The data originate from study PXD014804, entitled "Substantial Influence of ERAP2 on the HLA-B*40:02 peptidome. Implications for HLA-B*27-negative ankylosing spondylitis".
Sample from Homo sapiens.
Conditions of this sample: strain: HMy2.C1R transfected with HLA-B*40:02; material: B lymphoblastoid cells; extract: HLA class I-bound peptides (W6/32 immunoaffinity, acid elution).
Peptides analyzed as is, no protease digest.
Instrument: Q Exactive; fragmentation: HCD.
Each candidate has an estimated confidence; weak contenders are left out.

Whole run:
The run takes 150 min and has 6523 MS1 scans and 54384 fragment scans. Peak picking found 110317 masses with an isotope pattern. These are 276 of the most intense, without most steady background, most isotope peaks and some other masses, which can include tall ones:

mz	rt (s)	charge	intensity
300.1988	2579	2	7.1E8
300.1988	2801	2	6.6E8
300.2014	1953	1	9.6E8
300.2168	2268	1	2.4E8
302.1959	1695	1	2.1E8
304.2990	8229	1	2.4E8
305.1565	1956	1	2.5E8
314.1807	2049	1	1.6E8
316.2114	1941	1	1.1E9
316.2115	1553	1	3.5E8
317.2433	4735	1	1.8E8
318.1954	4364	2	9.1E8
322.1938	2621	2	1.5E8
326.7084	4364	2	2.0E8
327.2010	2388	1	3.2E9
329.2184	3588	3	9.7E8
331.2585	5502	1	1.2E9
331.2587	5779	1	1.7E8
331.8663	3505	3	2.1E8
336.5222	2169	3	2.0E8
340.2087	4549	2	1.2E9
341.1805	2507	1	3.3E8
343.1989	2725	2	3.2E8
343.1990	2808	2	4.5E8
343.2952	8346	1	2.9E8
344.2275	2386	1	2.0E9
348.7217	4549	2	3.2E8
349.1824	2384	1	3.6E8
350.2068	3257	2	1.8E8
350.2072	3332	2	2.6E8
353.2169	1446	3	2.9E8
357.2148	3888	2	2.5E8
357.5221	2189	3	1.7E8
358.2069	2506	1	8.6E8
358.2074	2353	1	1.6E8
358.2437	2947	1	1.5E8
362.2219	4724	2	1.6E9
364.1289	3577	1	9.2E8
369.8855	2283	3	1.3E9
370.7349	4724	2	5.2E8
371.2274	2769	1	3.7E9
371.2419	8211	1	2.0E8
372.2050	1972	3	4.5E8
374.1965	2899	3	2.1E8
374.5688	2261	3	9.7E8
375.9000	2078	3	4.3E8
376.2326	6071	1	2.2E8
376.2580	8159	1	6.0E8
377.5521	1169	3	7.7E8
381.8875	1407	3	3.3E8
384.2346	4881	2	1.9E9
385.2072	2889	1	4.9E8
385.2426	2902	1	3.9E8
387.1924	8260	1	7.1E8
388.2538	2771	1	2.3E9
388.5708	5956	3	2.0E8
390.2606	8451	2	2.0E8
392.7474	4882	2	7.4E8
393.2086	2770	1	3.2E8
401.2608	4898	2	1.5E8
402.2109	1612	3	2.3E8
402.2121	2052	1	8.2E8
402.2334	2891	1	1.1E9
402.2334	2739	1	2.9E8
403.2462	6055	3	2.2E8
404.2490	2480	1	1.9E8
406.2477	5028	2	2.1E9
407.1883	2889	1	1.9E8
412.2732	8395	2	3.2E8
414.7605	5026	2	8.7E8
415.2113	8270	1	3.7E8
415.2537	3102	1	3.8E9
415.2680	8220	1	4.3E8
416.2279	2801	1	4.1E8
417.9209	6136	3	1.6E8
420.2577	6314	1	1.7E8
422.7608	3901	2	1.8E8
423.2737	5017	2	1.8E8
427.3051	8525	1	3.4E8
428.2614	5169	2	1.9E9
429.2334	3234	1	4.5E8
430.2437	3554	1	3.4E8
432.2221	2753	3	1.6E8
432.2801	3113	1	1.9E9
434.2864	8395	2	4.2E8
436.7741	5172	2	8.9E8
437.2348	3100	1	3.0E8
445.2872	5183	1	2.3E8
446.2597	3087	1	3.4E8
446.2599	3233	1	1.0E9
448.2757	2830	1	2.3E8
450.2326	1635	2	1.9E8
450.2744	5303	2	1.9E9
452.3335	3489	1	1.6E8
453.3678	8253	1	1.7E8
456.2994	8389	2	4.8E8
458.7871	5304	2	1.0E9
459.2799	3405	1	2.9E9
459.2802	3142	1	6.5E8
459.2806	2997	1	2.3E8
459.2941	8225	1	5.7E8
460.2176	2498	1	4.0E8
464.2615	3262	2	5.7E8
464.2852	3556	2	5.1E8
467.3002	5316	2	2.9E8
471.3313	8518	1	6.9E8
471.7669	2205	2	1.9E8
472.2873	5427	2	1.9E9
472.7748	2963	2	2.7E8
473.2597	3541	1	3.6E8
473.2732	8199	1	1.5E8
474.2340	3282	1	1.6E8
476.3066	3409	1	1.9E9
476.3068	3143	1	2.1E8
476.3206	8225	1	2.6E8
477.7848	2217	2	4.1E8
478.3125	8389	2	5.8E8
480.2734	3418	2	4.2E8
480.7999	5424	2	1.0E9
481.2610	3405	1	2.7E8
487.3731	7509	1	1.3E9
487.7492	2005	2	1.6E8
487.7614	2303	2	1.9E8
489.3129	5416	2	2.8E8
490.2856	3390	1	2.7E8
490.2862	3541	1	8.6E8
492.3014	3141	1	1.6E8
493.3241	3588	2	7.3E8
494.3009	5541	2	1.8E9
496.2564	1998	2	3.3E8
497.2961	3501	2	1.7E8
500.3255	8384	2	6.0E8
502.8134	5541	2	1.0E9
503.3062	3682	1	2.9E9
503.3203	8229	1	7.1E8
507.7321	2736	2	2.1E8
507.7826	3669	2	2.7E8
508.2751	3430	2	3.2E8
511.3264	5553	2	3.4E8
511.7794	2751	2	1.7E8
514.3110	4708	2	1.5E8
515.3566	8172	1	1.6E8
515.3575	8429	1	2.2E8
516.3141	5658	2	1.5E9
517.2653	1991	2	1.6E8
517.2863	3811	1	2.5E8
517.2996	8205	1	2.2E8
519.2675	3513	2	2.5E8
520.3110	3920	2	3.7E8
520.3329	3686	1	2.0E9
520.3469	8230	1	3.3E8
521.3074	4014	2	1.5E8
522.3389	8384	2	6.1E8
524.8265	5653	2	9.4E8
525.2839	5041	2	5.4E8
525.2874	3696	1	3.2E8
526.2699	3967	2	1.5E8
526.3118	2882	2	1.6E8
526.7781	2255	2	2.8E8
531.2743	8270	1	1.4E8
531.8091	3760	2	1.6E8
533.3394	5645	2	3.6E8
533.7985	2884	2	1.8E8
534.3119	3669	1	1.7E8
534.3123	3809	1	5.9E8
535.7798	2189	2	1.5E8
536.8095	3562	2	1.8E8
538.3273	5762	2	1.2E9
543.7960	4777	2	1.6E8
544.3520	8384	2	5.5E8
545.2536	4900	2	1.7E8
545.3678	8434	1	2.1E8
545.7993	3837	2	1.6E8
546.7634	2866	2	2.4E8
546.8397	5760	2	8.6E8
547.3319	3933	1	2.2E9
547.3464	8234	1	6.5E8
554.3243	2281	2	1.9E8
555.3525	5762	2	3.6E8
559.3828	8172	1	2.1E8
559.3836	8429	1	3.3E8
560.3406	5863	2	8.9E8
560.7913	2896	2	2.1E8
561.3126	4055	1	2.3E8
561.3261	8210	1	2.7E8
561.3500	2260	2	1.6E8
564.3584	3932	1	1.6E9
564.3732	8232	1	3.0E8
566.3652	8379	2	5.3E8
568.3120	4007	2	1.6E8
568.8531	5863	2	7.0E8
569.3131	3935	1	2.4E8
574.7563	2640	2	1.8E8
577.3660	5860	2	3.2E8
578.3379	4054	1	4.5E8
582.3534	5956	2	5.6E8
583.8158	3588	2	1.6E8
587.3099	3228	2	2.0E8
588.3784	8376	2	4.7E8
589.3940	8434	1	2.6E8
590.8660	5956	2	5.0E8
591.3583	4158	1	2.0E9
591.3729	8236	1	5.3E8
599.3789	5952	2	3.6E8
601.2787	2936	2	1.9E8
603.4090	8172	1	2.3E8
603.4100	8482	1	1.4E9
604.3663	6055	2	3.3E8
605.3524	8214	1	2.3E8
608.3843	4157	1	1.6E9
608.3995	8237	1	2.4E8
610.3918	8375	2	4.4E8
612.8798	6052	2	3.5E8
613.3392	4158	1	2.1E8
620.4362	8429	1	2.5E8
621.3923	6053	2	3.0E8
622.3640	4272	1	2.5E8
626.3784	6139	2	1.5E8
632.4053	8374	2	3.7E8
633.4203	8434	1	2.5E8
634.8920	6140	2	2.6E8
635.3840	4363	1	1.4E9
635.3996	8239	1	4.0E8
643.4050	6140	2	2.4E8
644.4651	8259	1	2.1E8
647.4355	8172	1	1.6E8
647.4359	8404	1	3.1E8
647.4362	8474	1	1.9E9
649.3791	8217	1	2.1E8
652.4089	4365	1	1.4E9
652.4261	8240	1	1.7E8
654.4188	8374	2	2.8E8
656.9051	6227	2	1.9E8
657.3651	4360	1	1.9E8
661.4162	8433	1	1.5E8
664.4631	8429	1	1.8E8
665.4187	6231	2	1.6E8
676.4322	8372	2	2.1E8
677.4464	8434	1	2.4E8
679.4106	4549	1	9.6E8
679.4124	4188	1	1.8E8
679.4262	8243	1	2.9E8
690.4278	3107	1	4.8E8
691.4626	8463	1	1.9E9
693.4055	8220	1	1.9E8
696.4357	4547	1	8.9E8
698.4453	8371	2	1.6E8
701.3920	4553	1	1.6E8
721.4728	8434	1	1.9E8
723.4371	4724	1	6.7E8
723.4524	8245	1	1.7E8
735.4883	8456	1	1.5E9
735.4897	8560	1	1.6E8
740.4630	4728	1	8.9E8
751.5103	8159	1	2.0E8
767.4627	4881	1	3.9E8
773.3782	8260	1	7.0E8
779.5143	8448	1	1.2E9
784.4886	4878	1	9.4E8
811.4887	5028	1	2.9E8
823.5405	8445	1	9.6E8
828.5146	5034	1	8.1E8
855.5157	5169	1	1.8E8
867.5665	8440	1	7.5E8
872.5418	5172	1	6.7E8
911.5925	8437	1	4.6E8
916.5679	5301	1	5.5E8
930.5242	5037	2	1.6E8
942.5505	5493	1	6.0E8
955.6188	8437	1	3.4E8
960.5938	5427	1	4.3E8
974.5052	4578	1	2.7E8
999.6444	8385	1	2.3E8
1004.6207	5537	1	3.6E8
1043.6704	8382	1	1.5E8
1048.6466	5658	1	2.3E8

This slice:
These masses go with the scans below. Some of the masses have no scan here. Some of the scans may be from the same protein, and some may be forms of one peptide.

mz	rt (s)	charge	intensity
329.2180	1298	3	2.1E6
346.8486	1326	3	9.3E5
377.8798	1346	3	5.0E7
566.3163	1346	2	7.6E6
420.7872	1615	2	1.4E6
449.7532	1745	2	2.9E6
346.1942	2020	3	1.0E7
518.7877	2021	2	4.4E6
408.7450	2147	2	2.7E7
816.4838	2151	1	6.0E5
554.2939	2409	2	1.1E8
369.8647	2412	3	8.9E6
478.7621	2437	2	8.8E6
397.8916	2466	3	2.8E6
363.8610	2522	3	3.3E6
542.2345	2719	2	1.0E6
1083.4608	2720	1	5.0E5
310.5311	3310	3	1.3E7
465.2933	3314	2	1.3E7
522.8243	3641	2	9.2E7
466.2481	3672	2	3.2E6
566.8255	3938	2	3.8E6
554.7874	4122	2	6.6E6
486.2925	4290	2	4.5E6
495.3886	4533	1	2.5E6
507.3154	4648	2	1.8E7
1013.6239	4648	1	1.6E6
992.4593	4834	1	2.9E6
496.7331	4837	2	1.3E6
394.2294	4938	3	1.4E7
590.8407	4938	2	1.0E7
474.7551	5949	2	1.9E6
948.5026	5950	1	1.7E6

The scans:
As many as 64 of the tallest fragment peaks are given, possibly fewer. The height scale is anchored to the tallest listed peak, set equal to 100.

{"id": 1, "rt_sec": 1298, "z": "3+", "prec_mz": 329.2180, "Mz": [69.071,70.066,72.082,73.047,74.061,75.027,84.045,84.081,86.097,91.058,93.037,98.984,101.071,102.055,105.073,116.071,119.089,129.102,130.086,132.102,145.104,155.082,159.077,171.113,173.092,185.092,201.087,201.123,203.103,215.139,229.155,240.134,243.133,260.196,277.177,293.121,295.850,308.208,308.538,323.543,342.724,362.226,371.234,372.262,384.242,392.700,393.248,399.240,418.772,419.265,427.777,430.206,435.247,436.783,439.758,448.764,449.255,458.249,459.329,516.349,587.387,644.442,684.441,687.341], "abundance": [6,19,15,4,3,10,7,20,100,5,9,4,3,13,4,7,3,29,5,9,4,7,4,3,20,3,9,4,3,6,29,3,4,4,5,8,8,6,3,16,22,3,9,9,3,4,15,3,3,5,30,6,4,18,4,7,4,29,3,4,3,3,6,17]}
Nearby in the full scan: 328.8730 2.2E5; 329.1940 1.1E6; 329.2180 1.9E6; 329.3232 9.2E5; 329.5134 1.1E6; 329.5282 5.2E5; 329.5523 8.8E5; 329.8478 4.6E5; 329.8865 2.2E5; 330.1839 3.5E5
Annotation: 132.102: y1 | 516.349: y4 | 644.442: y5 | 372.262: y6++ | 436.783: y7++ | 243.133: b2 | 427.777: b7++ | 371.234: y3-NH3 | 418.772: b7-H2O++ | 419.265: b7-NH3++ | 215.139: a2 | 323.543: precursor-NH3+++ | 72.082: V immonium | 84.045: E-H2O immonium | 84.081: K-NH3 immonium | 86.097: L/I immonium | 101.071: Q immonium | 102.055: E immonium
Best hit: IEVKKKQL [very strong, 98%]

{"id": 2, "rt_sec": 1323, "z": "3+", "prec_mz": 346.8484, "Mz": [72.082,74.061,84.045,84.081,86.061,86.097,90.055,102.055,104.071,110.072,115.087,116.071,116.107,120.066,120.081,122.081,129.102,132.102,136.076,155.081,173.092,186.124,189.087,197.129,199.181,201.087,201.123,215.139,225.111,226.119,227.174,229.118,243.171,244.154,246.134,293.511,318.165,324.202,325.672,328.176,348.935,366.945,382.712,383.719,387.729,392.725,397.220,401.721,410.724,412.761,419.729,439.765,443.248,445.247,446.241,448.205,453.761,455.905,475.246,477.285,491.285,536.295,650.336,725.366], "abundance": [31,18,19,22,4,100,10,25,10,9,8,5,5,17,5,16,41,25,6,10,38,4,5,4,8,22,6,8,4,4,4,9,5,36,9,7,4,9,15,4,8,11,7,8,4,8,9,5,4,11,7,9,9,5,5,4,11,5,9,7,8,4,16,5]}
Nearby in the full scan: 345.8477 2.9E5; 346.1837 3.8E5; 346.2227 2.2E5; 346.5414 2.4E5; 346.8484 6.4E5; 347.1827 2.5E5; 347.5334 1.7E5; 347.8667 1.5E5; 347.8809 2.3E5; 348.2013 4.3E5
Annotation: 120.066: y1 | 725.366: y6 | 419.729: y7++ | 201.087: b2 | 102.055: y1-H2O | 387.729: y7-CH4SO++ | 410.724: y7-H2O++ | 475.246: y8-H2O++ | 173.092: a2 | 74.061: T immonium | 84.045: E-H2O immonium | 84.081: K-NH3 immonium | 86.097: L/I immonium
Best hit: AEIKKM(ox)MAT [weak, 50%] or AEIKKMM(ox)AT [weak, 40%]
The fragments leave the site open.

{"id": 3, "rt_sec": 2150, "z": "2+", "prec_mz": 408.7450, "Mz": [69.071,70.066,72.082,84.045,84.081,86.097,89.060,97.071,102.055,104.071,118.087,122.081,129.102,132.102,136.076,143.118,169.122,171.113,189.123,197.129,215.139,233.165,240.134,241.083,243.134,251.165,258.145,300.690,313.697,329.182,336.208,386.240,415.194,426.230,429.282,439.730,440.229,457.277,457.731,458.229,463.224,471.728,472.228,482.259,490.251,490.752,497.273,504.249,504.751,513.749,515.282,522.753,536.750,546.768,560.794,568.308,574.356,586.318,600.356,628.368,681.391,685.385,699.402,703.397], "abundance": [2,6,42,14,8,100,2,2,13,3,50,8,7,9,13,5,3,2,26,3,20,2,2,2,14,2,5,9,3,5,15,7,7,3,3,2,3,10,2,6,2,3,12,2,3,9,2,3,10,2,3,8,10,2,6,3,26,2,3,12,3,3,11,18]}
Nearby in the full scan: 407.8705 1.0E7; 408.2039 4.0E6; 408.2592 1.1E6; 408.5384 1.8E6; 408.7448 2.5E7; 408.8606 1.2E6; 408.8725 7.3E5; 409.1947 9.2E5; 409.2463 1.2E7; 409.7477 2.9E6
Annotation: 118.087: y1 | 189.123: y2 | 574.356: y6 | 703.397: y7 | 243.134: b2 | 515.282: b5 | 258.145: b5++ | 628.368: b6 | 699.402: b7 | 171.113: y2-H2O | 685.385: y7-H2O | 497.273: b5-H2O | 681.391: b7-H2O | 215.139: a2 | 386.240: int SGKI | 72.082: V immonium | 84.045: E-H2O immonium | 84.081: K-NH3 immonium | 86.097: L/I immonium | 102.055: E immonium
Best hit: LESGKIAV [moderate, 75%]

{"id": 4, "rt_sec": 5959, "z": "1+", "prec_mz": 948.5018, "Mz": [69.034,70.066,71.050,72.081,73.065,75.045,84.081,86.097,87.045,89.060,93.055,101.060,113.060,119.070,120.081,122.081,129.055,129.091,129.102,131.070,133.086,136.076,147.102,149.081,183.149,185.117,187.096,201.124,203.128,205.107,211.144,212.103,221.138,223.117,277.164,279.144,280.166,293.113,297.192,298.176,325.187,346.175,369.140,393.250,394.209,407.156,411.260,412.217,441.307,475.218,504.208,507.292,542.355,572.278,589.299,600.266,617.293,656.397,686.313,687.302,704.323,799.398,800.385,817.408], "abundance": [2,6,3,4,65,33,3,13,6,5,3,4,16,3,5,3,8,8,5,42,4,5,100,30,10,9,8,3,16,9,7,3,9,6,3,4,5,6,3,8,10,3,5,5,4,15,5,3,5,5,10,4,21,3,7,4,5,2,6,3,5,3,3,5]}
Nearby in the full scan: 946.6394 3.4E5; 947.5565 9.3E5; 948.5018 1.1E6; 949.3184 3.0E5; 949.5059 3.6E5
Annotation: 542.355: y5 | 656.397: y6 | 293.113: b2 | 407.156: b3 | 504.208: b4 | 617.293: b5 | 704.323: b6 | 817.408: b7 | 600.266: b5-NH3 | 686.313: b6-H2O | 687.302: b6-NH3 | 799.398: b7-H2O | 800.385: b7-NH3 | 589.299: a5 | 70.066: P immonium | 86.097: L/I immonium | 136.076: Y immonium
Best hit: YENPISLL [very strong, 99%]

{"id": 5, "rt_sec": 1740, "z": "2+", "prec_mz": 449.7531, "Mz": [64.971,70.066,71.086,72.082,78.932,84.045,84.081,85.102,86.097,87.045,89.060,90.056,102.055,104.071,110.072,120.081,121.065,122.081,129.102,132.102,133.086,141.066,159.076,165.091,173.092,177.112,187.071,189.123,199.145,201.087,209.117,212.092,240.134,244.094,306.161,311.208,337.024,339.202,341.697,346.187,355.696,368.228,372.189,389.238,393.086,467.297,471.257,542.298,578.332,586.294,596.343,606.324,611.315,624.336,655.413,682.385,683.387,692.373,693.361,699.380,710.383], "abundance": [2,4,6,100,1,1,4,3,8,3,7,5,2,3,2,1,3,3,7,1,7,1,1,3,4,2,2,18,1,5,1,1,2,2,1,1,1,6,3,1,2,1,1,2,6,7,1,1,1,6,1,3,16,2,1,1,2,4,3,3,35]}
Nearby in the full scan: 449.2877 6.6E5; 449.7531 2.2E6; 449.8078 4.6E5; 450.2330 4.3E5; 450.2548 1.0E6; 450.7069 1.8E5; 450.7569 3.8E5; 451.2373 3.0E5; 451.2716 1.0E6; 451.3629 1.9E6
Annotation: 90.056: y1 | 189.123: y2 | 655.413: y7 | 244.094: b2 | 372.189: b3 | 611.315: b6 | 306.161: b6++ | 710.383: b7 | 355.696: b7++ | 692.373: b7-H2O | 693.361: b7-NH3 | 682.385: a7 | 199.145: int VV | 240.134: int PAA | 339.202: int PAAV | 368.228: int KPAA | 70.066: P immonium | 72.082: V immonium | 84.045: E-H2O immonium | 84.081: K-NH3 immonium | 102.055: E immonium
Best hit: NEKPAAVVA [strong, 95%]

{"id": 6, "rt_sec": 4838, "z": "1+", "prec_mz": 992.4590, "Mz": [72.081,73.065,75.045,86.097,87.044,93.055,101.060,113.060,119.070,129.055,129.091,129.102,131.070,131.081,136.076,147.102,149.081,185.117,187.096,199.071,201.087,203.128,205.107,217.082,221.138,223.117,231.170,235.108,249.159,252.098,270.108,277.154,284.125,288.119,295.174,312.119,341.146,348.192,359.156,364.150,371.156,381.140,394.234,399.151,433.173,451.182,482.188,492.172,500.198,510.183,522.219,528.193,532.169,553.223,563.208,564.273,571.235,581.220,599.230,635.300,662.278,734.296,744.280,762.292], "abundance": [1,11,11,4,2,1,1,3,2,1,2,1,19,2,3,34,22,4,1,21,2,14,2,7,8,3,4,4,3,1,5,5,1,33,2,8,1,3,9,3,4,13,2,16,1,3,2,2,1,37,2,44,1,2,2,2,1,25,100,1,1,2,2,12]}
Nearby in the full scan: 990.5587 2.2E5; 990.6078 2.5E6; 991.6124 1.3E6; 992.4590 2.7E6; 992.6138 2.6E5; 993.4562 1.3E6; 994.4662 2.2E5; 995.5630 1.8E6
Annotation: 231.170: y2 | 394.234: y3 | 312.119: b3 | 399.151: b4 | 528.193: b5 | 599.230: b6 | 762.292: b7 | 381.140: b4-H2O | 510.183: b5-H2O | 581.220: b6-H2O | 744.280: b7-H2O | 284.125: a3 | 371.156: a4 | 500.198: a5 | 571.235: a6 | 734.296: a7 | 199.071: int SE-H2O | 201.087: int EA | 217.082: int SE | 235.108: int AY | 249.159: int YL-CO | 270.108: int EAS-H2O | 277.154: int YL | 288.119: int EAS | 348.192: int AYL | 359.156: int ASEA | 364.150: int EAY | 451.182: int SEAY | 72.081: V immonium | 86.097: L/I immonium | 136.076: Y immonium
Best hit: (pyro)-QEASEAYLV [very strong, 99%]

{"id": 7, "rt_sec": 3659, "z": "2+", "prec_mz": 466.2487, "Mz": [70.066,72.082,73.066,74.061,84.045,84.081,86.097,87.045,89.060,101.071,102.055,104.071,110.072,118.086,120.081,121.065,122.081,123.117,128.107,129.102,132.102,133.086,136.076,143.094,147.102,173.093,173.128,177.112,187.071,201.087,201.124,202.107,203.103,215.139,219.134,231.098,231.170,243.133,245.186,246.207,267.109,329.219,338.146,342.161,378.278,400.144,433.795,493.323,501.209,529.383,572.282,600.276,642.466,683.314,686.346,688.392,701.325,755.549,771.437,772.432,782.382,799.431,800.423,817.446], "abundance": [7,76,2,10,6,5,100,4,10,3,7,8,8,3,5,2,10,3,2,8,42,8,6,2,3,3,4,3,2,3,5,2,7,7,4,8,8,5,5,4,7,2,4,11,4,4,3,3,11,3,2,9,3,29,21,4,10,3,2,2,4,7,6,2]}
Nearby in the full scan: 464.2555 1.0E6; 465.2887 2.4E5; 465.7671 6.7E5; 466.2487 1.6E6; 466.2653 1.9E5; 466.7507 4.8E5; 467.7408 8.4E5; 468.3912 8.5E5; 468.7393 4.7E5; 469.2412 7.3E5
Annotation: 132.102: y1 | 231.170: y2 | 267.109: b2 | 338.146: b3 | 501.209: b4 | 600.276: b5 | 701.325: b6 | 683.314: b6-H2O | 342.161: b6-H2O++ | 782.382: b7-H2O | 572.282: a5 | 173.093: int EA-CO | 173.128: int VT-CO | 201.087: int EA | 201.124: int VT | 72.082: V immonium | 74.061: T immonium | 84.045: E-H2O immonium | 86.097: L/I immonium | 102.055: E immonium | 110.072: H immonium | 136.076: Y immonium
Best hit: HEAYVTVL [very strong, 98%]

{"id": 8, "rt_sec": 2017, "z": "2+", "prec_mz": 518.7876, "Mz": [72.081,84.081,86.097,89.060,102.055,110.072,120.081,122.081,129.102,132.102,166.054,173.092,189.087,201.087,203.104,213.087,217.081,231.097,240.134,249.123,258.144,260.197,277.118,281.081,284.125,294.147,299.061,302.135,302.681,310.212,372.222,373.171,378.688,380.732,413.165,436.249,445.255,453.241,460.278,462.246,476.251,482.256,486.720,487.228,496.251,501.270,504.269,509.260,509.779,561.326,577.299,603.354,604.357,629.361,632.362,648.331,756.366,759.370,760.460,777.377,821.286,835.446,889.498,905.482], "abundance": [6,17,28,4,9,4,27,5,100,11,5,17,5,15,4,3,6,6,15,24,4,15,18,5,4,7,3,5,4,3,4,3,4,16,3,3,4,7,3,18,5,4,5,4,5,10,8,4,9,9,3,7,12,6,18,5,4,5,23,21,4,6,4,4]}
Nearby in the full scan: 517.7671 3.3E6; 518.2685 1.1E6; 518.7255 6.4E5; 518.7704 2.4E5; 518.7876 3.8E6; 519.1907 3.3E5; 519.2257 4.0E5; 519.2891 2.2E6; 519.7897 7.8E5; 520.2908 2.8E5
Annotation: 132.102: y1 | 260.197: y2 | 460.278: y4 | 561.326: y5 | 632.362: y6 | 760.460: y7 | 380.732: y7++ | 889.498: y8 | 445.255: y8++ | 277.118: b2 | 476.251: b4 | 577.299: b5 | 648.331: b6 | 777.377: b7 | 905.482: b8 | 453.241: b8++ | 372.222: y7-NH3++ | 436.249: y8-H2O++ | 759.370: b7-H2O | 249.123: a2 | 509.779: precursor-H2O++ | 173.092: int AT | 201.087: int AE | 240.134: int EK-H2O | 258.144: int EK | 284.125: int TAE-H2O | 302.135: int TAE | 373.171: int ATAE | 84.081: K-NH3 immonium | 86.097: L/I immonium | 102.055: E immonium | 120.081: F immonium
Best hit: FEKATAEKI [very strong, 99%]

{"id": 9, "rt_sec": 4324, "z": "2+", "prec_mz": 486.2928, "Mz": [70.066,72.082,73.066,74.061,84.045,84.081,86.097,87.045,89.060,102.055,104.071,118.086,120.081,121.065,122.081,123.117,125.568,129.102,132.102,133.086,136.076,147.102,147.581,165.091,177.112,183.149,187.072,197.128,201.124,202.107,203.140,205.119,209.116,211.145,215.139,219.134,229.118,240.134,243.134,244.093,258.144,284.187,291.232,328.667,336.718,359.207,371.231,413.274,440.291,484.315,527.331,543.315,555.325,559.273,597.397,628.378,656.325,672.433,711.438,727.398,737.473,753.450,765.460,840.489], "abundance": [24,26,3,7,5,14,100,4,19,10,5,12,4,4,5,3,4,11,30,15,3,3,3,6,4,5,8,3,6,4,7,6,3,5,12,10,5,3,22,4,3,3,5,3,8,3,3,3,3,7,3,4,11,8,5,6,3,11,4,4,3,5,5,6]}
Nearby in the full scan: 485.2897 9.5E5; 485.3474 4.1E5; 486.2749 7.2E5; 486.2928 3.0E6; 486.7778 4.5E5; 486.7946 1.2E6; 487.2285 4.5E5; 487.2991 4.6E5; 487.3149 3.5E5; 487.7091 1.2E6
Annotation: 132.102: y1 | 258.144: b2 | 371.231: b3 | 484.315: b4 | 597.397: b5 | 711.438: b6 | 840.489: b7 | 243.134: y2-H2O | 240.134: b2-H2O | 84.045: E-H2O immonium | 84.081: K-NH3 immonium | 86.097: L/I immonium | 102.055: E immonium
Best hit: KELIINEI [very strong, 98%]

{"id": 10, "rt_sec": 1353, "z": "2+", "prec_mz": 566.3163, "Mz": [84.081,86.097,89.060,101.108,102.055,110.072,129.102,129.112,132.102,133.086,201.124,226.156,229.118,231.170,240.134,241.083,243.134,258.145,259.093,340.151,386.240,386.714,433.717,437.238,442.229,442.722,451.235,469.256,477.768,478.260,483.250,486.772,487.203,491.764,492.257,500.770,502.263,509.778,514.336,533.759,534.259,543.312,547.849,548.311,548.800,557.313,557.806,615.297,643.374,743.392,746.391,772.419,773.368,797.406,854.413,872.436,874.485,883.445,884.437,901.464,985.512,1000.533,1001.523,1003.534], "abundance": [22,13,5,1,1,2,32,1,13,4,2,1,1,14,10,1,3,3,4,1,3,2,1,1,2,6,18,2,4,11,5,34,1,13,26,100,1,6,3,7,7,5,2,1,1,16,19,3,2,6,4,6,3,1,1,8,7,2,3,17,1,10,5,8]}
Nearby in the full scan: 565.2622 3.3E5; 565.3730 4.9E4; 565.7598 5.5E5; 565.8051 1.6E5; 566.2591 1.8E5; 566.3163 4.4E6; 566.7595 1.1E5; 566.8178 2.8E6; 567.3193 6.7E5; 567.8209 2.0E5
Annotation: 746.391: y6 | 874.485: y7 | 1003.534: y8 | 502.263: y8++ | 258.145: b2 | 386.240: b3 | 743.392: b6 | 872.436: b7 | 985.512: b8 | 129.102: y1-H2O | 240.134: b2-H2O | 854.413: b7-H2O | 101.108: a1 | 557.313: precursor-H2O++ | 557.806: precursor-NH3++ | 84.081: K-NH3 immonium | 86.097: L/I immonium | 102.055: E immonium
Best hit: KEKELDELK [strong, 95%]

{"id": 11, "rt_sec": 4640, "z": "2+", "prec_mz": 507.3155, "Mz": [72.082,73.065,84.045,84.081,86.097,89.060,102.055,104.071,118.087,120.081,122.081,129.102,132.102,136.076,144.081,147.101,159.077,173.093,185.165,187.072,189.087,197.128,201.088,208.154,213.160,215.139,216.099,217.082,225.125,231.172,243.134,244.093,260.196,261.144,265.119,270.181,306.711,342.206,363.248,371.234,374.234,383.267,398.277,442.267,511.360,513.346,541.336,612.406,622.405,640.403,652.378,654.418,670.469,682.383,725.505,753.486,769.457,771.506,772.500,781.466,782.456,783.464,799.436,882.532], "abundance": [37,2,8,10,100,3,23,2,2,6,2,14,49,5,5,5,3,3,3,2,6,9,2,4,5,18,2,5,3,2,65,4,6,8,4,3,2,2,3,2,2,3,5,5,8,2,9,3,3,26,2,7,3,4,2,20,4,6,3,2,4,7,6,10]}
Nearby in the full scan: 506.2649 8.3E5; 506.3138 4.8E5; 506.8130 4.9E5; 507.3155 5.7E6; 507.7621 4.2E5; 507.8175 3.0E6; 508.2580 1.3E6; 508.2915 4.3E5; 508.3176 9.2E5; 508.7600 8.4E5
Annotation: 132.102: y1 | 261.144: y2 | 374.234: y3 | 771.506: y7 | 243.134: b2 | 371.234: b3 | 442.267: b4 | 541.336: b5 | 640.403: b6 | 753.486: b7 | 882.532: b8 | 225.125: b2-H2O | 215.139: a2 | 612.406: a6 | 185.165: int VL-CO | 213.160: int VL | 270.181: int AVV | 342.206: int VLE | 383.267: int AVVL | 398.277: int KAVV | 72.082: V immonium | 84.045: E-H2O immonium | 84.081: K-NH3 immonium | 86.097: L/I immonium | 102.055: E immonium
Best hit: LEKAVVLEL [weak, 50%] or LVLKGELEL [weak, 45%]
More than one peptide fits the precursor and some of the fragments.

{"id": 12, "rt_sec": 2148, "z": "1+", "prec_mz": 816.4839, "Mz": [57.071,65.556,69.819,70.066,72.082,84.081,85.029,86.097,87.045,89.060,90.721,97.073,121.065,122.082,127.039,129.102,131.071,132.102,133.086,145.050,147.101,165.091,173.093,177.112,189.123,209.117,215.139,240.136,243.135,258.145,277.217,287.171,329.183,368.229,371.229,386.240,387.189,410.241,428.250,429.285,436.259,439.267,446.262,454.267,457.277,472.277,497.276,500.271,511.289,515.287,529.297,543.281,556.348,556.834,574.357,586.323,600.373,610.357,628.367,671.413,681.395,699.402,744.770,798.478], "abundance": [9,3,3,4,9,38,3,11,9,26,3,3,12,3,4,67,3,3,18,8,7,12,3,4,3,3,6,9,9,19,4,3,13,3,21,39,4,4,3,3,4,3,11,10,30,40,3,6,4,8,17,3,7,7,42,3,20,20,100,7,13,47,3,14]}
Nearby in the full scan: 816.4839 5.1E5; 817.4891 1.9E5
Annotation: 189.123: y2 | 446.262: y5 | 574.357: y6 | 243.135: b2 | 371.229: b3 | 472.277: b4 | 529.297: b5 | 628.367: b6 | 699.402: b7 | 428.250: y5-H2O | 556.348: y6-H2O | 454.267: b4-H2O | 511.289: b5-H2O | 610.357: b6-H2O | 681.395: b7-H2O | 215.139: a2 | 600.373: a6 | 671.413: a7 | 798.478: precursor-H2O | 240.136: int EK-H2O | 258.145: int EK | 287.171: int KTG | 329.183: int TGVA | 386.240: int KTGV | 72.082: V immonium | 84.081: K-NH3 immonium | 86.097: L/I immonium
Best hit: LEKTGVAV [very strong, 99%]

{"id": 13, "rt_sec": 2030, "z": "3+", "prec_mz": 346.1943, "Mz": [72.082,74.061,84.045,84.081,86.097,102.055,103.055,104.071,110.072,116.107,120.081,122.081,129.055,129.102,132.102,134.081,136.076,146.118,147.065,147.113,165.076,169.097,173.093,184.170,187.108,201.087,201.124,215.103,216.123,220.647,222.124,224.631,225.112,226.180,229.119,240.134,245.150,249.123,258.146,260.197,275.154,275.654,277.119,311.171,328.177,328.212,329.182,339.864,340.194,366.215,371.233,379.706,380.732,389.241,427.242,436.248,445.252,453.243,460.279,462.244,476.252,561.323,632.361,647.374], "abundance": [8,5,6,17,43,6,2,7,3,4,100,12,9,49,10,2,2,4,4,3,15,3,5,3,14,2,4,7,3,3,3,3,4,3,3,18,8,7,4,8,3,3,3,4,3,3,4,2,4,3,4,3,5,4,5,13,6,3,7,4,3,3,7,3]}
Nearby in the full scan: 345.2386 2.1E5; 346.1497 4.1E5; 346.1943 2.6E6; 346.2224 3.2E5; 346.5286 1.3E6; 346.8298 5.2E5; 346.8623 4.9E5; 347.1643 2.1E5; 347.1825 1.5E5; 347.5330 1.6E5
The same neutral mass as scan 8, in a different charge state and at about the same time. Shared peaks include that scan's b8++, y1, y2, y4, y5, y6, y7++ and y8++.
Annotation: 132.102: y1 | 260.197: y2 | 389.241: y3 | 460.279: y4 | 561.323: y5 | 632.361: y6 | 380.732: y7++ | 445.252: y8++ | 277.119: b2 | 476.252: b4 | 453.243: b8++ | 371.233: y3-H2O | 436.248: y8-H2O++ | 249.123: a2 | 340.194: precursor-H2O+++ | 173.093: int AT | 201.087: int AE | 240.134: int EK-H2O | 258.146: int EK | 311.171: int EKA-H2O | 329.182: int EKA | 74.061: T immonium | 84.045: E-H2O immonium | 84.081: K-NH3 immonium | 86.097: L/I immonium | 102.055: E immonium | 120.081: F immonium
Best hit: FEKATAEKI [very strong, 99%]

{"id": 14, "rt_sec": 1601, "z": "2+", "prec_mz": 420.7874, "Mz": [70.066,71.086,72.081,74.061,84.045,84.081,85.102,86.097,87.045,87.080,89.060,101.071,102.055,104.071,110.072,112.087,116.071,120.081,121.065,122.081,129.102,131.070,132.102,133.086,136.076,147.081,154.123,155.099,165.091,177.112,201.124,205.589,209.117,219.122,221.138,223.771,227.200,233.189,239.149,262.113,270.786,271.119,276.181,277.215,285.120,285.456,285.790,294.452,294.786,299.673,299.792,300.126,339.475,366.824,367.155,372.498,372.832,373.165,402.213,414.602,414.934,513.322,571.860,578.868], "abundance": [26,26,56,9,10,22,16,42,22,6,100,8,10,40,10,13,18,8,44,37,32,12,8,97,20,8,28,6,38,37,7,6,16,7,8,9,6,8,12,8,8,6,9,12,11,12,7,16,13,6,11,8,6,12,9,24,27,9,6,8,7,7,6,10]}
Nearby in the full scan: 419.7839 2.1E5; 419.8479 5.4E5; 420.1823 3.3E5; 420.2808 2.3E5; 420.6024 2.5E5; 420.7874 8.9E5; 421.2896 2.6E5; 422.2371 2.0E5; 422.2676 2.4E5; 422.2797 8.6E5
Annotation: -
Best hit: no confident match

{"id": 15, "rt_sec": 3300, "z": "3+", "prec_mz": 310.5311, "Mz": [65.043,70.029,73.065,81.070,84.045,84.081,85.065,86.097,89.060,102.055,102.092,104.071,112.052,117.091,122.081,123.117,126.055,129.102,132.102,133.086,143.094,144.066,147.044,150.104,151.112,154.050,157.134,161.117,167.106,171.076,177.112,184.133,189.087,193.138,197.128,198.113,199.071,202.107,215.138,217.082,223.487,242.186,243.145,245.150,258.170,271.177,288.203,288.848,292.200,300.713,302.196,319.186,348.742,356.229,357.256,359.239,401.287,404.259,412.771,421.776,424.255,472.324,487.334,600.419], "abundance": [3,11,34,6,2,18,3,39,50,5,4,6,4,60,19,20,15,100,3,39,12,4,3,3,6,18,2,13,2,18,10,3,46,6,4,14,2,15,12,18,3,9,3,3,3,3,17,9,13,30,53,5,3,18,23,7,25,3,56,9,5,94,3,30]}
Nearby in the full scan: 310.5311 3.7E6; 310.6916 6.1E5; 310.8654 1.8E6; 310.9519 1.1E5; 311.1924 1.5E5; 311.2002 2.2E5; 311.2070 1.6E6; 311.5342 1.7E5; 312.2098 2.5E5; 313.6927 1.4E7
Annotation: 132.102: y1 | 288.203: y2 | 401.287: y3 | 472.324: y4 | 600.419: y5 | 300.713: y5++ | 357.256: y6++ | 421.776: y7++ | 217.082: b2 | 271.177: y2-NH3 | 292.200: y5-NH3++ | 348.742: y6-NH3++ | 412.771: y7-H2O++ | 199.071: b2-H2O | 189.087: a2 | 84.045: E-H2O immonium | 84.081: K-NH3 immonium | 86.097: L/I immonium | 102.055: E immonium
Best hit: SELKAIRL [very strong, 99%]

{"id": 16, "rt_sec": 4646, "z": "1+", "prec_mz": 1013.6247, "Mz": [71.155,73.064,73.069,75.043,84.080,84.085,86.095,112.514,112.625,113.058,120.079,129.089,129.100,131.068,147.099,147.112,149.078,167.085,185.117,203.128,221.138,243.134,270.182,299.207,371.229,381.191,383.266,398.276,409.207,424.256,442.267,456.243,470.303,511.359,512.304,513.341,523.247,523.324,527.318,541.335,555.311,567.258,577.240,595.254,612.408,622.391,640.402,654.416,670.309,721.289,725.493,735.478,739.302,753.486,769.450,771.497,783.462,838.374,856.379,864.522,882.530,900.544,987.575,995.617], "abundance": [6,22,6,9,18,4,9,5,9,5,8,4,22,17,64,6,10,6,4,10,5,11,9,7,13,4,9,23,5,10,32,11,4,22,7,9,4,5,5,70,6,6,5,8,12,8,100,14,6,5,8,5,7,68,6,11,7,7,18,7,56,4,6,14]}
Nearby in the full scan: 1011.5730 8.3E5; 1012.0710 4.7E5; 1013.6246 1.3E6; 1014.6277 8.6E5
Annotation: 771.497: y7 | 900.544: y8 | 243.134: b2 | 371.229: b3 | 442.267: b4 | 541.335: b5 | 640.402: b6 | 753.486: b7 | 882.530: b8 | 424.256: b4-H2O | 523.324: b5-H2O | 622.391: b6-H2O | 735.478: b7-H2O | 864.522: b8-H2O | 513.341: a5 | 612.408: a6 | 725.493: a7 | 995.617: precursor-H2O | 270.182: int AVV | 299.207: int KAV | 383.266: int AVVL | 398.276: int KAVV | 84.080: K-NH3 immonium | 86.095: L/I immonium
Best hit: LEKAVVLEL [very strong, 99%]

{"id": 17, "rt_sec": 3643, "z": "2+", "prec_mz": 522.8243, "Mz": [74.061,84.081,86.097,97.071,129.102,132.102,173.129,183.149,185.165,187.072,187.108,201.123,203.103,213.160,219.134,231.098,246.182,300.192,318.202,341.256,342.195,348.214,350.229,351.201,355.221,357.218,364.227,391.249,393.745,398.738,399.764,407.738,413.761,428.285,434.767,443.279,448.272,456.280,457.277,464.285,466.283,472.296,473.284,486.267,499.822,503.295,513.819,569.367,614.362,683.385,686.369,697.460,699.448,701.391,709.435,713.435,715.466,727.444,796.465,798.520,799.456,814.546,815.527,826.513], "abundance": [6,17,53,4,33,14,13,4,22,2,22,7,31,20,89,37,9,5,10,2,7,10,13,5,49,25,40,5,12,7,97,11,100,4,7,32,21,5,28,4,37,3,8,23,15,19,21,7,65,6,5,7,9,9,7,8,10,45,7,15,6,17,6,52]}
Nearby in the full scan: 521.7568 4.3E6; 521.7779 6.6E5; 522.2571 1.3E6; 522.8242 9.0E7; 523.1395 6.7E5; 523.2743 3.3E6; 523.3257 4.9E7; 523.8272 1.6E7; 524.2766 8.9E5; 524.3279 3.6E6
Annotation: 132.102: y1 | 219.134: y2 | 318.202: y3 | 486.267: b4 | 614.362: b5 | 727.444: b6 | 364.227: b6++ | 826.513: b7 | 413.761: b7++ | 457.277: b8++ | 201.123: y2-H2O | 300.192: y3-H2O | 709.435: b6-H2O | 355.221: b6-H2O++ | 448.272: b8-H2O++ | 699.448: a6 | 798.520: a7 | 513.819: precursor-H2O++ | 185.165: int LV-CO | 187.108: int VS | 213.160: int LV | 341.256: int KLV | 428.285: int KLVS | 84.081: K-NH3 immonium | 86.097: L/I immonium
Best hit: RESIKLVSI [very strong, 99%]

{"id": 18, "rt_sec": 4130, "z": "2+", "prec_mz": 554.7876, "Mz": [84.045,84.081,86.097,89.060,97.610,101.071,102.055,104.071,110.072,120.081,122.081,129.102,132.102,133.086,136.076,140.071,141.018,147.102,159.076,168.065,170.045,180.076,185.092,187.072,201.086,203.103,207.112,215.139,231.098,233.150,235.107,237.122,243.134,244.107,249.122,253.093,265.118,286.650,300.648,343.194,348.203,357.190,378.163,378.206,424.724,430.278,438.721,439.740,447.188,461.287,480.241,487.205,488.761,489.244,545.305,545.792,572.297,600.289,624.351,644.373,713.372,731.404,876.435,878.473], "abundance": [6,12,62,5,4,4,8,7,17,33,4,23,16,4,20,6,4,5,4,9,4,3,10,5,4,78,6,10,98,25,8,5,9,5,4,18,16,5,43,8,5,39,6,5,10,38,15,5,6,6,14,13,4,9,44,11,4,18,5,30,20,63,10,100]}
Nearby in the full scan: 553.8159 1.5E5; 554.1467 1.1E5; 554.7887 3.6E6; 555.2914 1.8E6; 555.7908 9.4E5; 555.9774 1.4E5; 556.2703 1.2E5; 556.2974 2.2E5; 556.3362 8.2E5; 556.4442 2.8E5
Annotation: 132.102: y1 | 430.278: y4 | 545.305: y5 | 644.373: y6 | 731.404: y7 | 878.473: y8 | 439.740: y8++ | 231.098: b2 | 378.163: b3 | 447.188: b4-H2O | 203.103: a2 | 159.076: int DA-CO | 187.072: int DA | 207.112: int FS-CO | 235.107: int FS | 84.045: E-H2O immonium | 86.097: L/I immonium | 102.055: E immonium | 120.081: F immonium
Best hit: TEFSVDARAL [very strong, 99%]

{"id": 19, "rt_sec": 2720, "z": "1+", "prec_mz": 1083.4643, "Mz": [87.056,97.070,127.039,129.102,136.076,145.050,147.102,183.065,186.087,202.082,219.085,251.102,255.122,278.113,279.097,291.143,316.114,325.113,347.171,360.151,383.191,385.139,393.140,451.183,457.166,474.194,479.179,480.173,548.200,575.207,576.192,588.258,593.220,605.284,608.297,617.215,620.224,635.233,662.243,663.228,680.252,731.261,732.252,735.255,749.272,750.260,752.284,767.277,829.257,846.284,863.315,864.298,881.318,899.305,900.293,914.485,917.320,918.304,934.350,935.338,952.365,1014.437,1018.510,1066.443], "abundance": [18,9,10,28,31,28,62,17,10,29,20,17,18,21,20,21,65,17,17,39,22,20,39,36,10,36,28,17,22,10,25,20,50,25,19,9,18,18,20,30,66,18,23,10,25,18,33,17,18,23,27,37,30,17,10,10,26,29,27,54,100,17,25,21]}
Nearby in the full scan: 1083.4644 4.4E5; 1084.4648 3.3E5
Annotation: 605.284: y6 | 316.114: b3 | 479.179: b4 | 593.220: b5 | 680.252: b6 | 767.277: b7 | 881.318: b8 | 952.365: b9 | 588.258: y6-NH3 | 575.207: b5-H2O | 576.192: b5-NH3 | 662.243: b6-H2O | 663.228: b6-NH3 | 749.272: b7-H2O | 750.260: b7-NH3 | 863.315: b8-H2O | 864.298: b8-NH3 | 934.350: b9-H2O | 935.338: b9-NH3 | 451.183: a4 | 1066.443: precursor-NH3 | 186.087: int NA | 202.082: int NS | 251.102: int DY-CO | 278.113: int YN | 279.097: int DY | 360.151: int SSNA | 393.140: int DYN | 480.173: int DYNS | 87.056: N immonium | 136.076: Y immonium
Best hit: AEDYNSSNAL [very strong, 99%]

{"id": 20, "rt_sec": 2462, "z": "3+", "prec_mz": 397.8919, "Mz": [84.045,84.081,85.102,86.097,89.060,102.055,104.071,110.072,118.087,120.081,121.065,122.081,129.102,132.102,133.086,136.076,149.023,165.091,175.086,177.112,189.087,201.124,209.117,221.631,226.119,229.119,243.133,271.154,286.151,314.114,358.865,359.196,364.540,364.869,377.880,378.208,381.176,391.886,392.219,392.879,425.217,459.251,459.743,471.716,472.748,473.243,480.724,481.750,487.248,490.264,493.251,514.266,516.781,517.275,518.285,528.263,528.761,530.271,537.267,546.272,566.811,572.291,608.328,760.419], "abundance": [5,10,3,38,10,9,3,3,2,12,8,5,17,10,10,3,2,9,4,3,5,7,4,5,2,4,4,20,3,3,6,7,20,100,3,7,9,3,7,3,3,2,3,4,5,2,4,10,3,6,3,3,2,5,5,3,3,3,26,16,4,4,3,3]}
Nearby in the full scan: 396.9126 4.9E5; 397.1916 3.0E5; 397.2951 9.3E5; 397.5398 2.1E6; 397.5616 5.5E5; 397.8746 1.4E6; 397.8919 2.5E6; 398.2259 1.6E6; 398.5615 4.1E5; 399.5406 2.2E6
Annotation: 118.087: y1 | 490.264: y4 | 518.285: y8++ | 286.151: b2 | 221.631: b3++ | 459.743: b7++ | 572.291: b4-NH3 | 391.886: precursor-H2O+++ | 392.219: precursor-NH3+++ | 84.045: E-H2O immonium | 86.097: L/I immonium | 102.055: E immonium | 120.081: F immonium
Best hit: RERFLSERV [very strong, 99%]

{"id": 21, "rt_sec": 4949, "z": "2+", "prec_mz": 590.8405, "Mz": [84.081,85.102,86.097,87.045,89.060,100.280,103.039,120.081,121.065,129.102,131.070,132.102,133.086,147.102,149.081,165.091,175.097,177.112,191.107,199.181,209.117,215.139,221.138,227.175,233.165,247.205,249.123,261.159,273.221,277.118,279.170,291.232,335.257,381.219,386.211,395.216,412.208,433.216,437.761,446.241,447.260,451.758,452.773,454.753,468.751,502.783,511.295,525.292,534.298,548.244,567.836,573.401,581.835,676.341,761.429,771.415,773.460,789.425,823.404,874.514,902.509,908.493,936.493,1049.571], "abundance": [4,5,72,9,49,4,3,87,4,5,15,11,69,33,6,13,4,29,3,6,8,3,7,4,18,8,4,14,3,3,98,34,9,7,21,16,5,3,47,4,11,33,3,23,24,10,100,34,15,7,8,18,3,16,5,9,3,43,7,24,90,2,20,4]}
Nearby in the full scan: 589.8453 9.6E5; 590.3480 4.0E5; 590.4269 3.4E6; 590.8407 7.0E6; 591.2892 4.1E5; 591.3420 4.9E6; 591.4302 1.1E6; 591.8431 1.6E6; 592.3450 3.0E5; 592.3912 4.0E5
Annotation: 132.102: y1 | 279.170: y2 | 277.118: b2 | 433.216: b3 | 548.244: b4 | 676.341: b5 | 789.425: b6 | 395.216: b6++ | 902.509: b7 | 451.758: b7++ | 1049.571: b8 | 525.292: b8++ | 261.159: y2-H2O | 771.415: b6-H2O | 386.211: b6-H2O++ | 249.123: a2 | 761.429: a6 | 874.514: a7 | 581.835: precursor-H2O++ | 199.181: int LI-CO | 227.175: int LI | 84.081: K-NH3 immonium | 86.097: L/I immonium | 120.081: F immonium
Best hit: FERDKLIFL [very strong, 99%]

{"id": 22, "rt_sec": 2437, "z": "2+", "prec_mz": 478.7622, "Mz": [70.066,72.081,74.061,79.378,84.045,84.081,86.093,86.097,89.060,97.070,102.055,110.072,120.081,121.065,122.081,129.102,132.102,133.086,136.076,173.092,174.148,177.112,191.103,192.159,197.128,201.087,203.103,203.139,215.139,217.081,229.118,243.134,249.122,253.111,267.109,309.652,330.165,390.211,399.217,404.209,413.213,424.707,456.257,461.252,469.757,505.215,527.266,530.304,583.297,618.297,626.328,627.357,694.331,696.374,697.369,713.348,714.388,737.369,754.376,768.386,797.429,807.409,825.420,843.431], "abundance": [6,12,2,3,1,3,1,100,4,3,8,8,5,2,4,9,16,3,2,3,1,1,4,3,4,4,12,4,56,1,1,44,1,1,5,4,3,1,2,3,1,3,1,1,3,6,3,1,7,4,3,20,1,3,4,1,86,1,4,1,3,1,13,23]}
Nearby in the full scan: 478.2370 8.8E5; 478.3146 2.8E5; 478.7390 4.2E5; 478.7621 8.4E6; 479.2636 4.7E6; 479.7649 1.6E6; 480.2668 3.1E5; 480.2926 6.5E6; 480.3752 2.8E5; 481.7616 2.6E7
Annotation: 132.102: y1 | 203.139: y2 | 530.304: y5 | 627.357: y6 | 714.388: y7 | 843.431: y8 | 243.134: b2 | 330.165: b3 | 754.376: b7 | 825.420: b8 | 413.213: b8++ | 696.374: y7-H2O | 697.369: y7-NH3 | 807.409: b8-H2O | 404.209: b8-H2O++ | 215.139: a2 | 797.429: a8 | 469.757: precursor-H2O++ | 217.081: int ES | 70.066: P immonium | 84.045: E-H2O immonium | 86.097: L/I immonium | 102.055: E immonium
Best hit: LESPRGNAL [very strong, 99%]

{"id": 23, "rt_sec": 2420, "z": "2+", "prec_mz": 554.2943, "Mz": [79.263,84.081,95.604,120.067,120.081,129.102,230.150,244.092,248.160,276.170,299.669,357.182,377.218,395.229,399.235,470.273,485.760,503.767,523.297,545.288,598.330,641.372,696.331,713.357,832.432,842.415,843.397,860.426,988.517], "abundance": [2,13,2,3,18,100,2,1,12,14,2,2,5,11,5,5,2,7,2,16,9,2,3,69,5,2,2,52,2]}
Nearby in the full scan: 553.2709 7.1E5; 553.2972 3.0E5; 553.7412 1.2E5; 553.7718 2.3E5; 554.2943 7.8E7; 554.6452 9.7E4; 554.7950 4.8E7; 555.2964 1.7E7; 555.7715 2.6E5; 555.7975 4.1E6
Annotation: 120.067: y1 | 248.160: y2 | 395.229: y3 | 399.235: b3 | 470.273: b4 | 598.330: b5 | 299.669: b5++ | 713.357: b6 | 357.182: b6++ | 860.426: b7 | 988.517: b8 | 230.150: y2-H2O | 377.218: y3-H2O | 696.331: b6-NH3 | 842.415: b7-H2O | 843.397: b7-NH3 | 485.760: b8-H2O++ | 832.432: a7 | 545.288: precursor-H2O++ | 244.092: int QD | 276.170: int FK | 84.081: K-NH3 immonium | 120.081: F immonium
Best hit: REIAQDFKT [very strong, 99%]

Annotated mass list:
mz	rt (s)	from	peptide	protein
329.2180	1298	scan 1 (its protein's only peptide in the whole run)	IEVKKKQL	PFDN4 (rests on one peptide)
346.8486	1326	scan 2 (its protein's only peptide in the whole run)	AEIKKM(ox)MAT (site uncertain)	SDHB (rests on one peptide)
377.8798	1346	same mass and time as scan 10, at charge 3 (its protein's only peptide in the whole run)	KEKELDELK	ATP1A2 (rests on one peptide)
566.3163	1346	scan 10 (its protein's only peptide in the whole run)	KEKELDELK	ATP1A2 (rests on one peptide)
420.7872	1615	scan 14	unknown	-
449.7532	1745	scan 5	NEKPAAVVA	CACYBP
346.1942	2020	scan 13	FEKATAEKI	DNAH17
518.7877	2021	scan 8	FEKATAEKI	DNAH17
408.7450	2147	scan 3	LESGKIAV (uncertain)	-
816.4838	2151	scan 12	LEKTGVAV	FLNA
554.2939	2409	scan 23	REIAQDFKT	H3C15 (or a close relative)
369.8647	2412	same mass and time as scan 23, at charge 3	REIAQDFKT	H3C15 (or a close relative)
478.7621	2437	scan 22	LESPRGNAL	DNAH17 (or a close relative)
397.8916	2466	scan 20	RERFLSERV	BFAR
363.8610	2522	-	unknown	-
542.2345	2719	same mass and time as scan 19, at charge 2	AEDYNSSNAL	PAK1
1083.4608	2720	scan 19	AEDYNSSNAL	PAK1
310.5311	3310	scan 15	SELKAIRL	DNAH17
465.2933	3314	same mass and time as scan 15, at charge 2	SELKAIRL	DNAH17
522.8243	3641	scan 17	RESIKLVSI	FLNA (or a close relative)
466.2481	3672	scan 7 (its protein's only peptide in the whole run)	HEAYVTVL	IFNAR2 (rests on one peptide)
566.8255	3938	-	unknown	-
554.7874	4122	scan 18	TEFSVDARAL	FLNA
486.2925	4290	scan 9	KELIINEI	PAK1 (or a close relative)
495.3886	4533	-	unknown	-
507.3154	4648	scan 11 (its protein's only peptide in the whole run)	LEKAVVLEL (uncertain)	BHLHE40 (or a close relative), if the peptide is right (rests on one peptide)
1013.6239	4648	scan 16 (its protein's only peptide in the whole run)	LEKAVVLEL	BHLHE40 (or a close relative) (rests on one peptide)
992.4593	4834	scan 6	(pyro)-QEASEAYLV	H3C15 (or a close relative)
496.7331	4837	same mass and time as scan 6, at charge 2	(pyro)-QEASEAYLV	H3C15 (or a close relative)
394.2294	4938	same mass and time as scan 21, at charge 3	FERDKLIFL	DNAH17
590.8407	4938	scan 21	FERDKLIFL	DNAH17
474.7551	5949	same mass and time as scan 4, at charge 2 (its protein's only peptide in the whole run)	YENPISLL	RHBDD2 (rests on one peptide)
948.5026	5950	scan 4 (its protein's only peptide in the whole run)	YENPISLL	RHBDD2 (rests on one peptide)

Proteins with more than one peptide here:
- Scans 6 and 23: 2 peptides of Histone H3.2 (H3C15, Q71DI3). These scans cover residues 73-81 and 94-102 of its 136 residues. Each could also come from a close relative.
- Scans 8, 13, 15, 21 and 22: 4 peptides of Dynein axonemal heavy chain 17 (DNAH17, Q9UFH2). These scans cover residues 2790-2798, 3300-3308, 3458-3465 and 3723-3731 of its 4462 residues. 1 of the peptides could also come from a close relative.
- Scans 9 and 19: 2 peptides of Serine/threonine-protein kinase PAK 1 (PAK1, Q13153). These scans cover residues 150-159 and 309-316 of its 545 residues. 1 of the peptides could also come from a close relative.
- Scans 12, 17 and 18: 3 peptides of Filamin-A (FLNA, P21333). These scans cover residues 116-124, 682-689 and 1276-1285 of its 2647 residues. 1 of the peptides could also come from a close relative.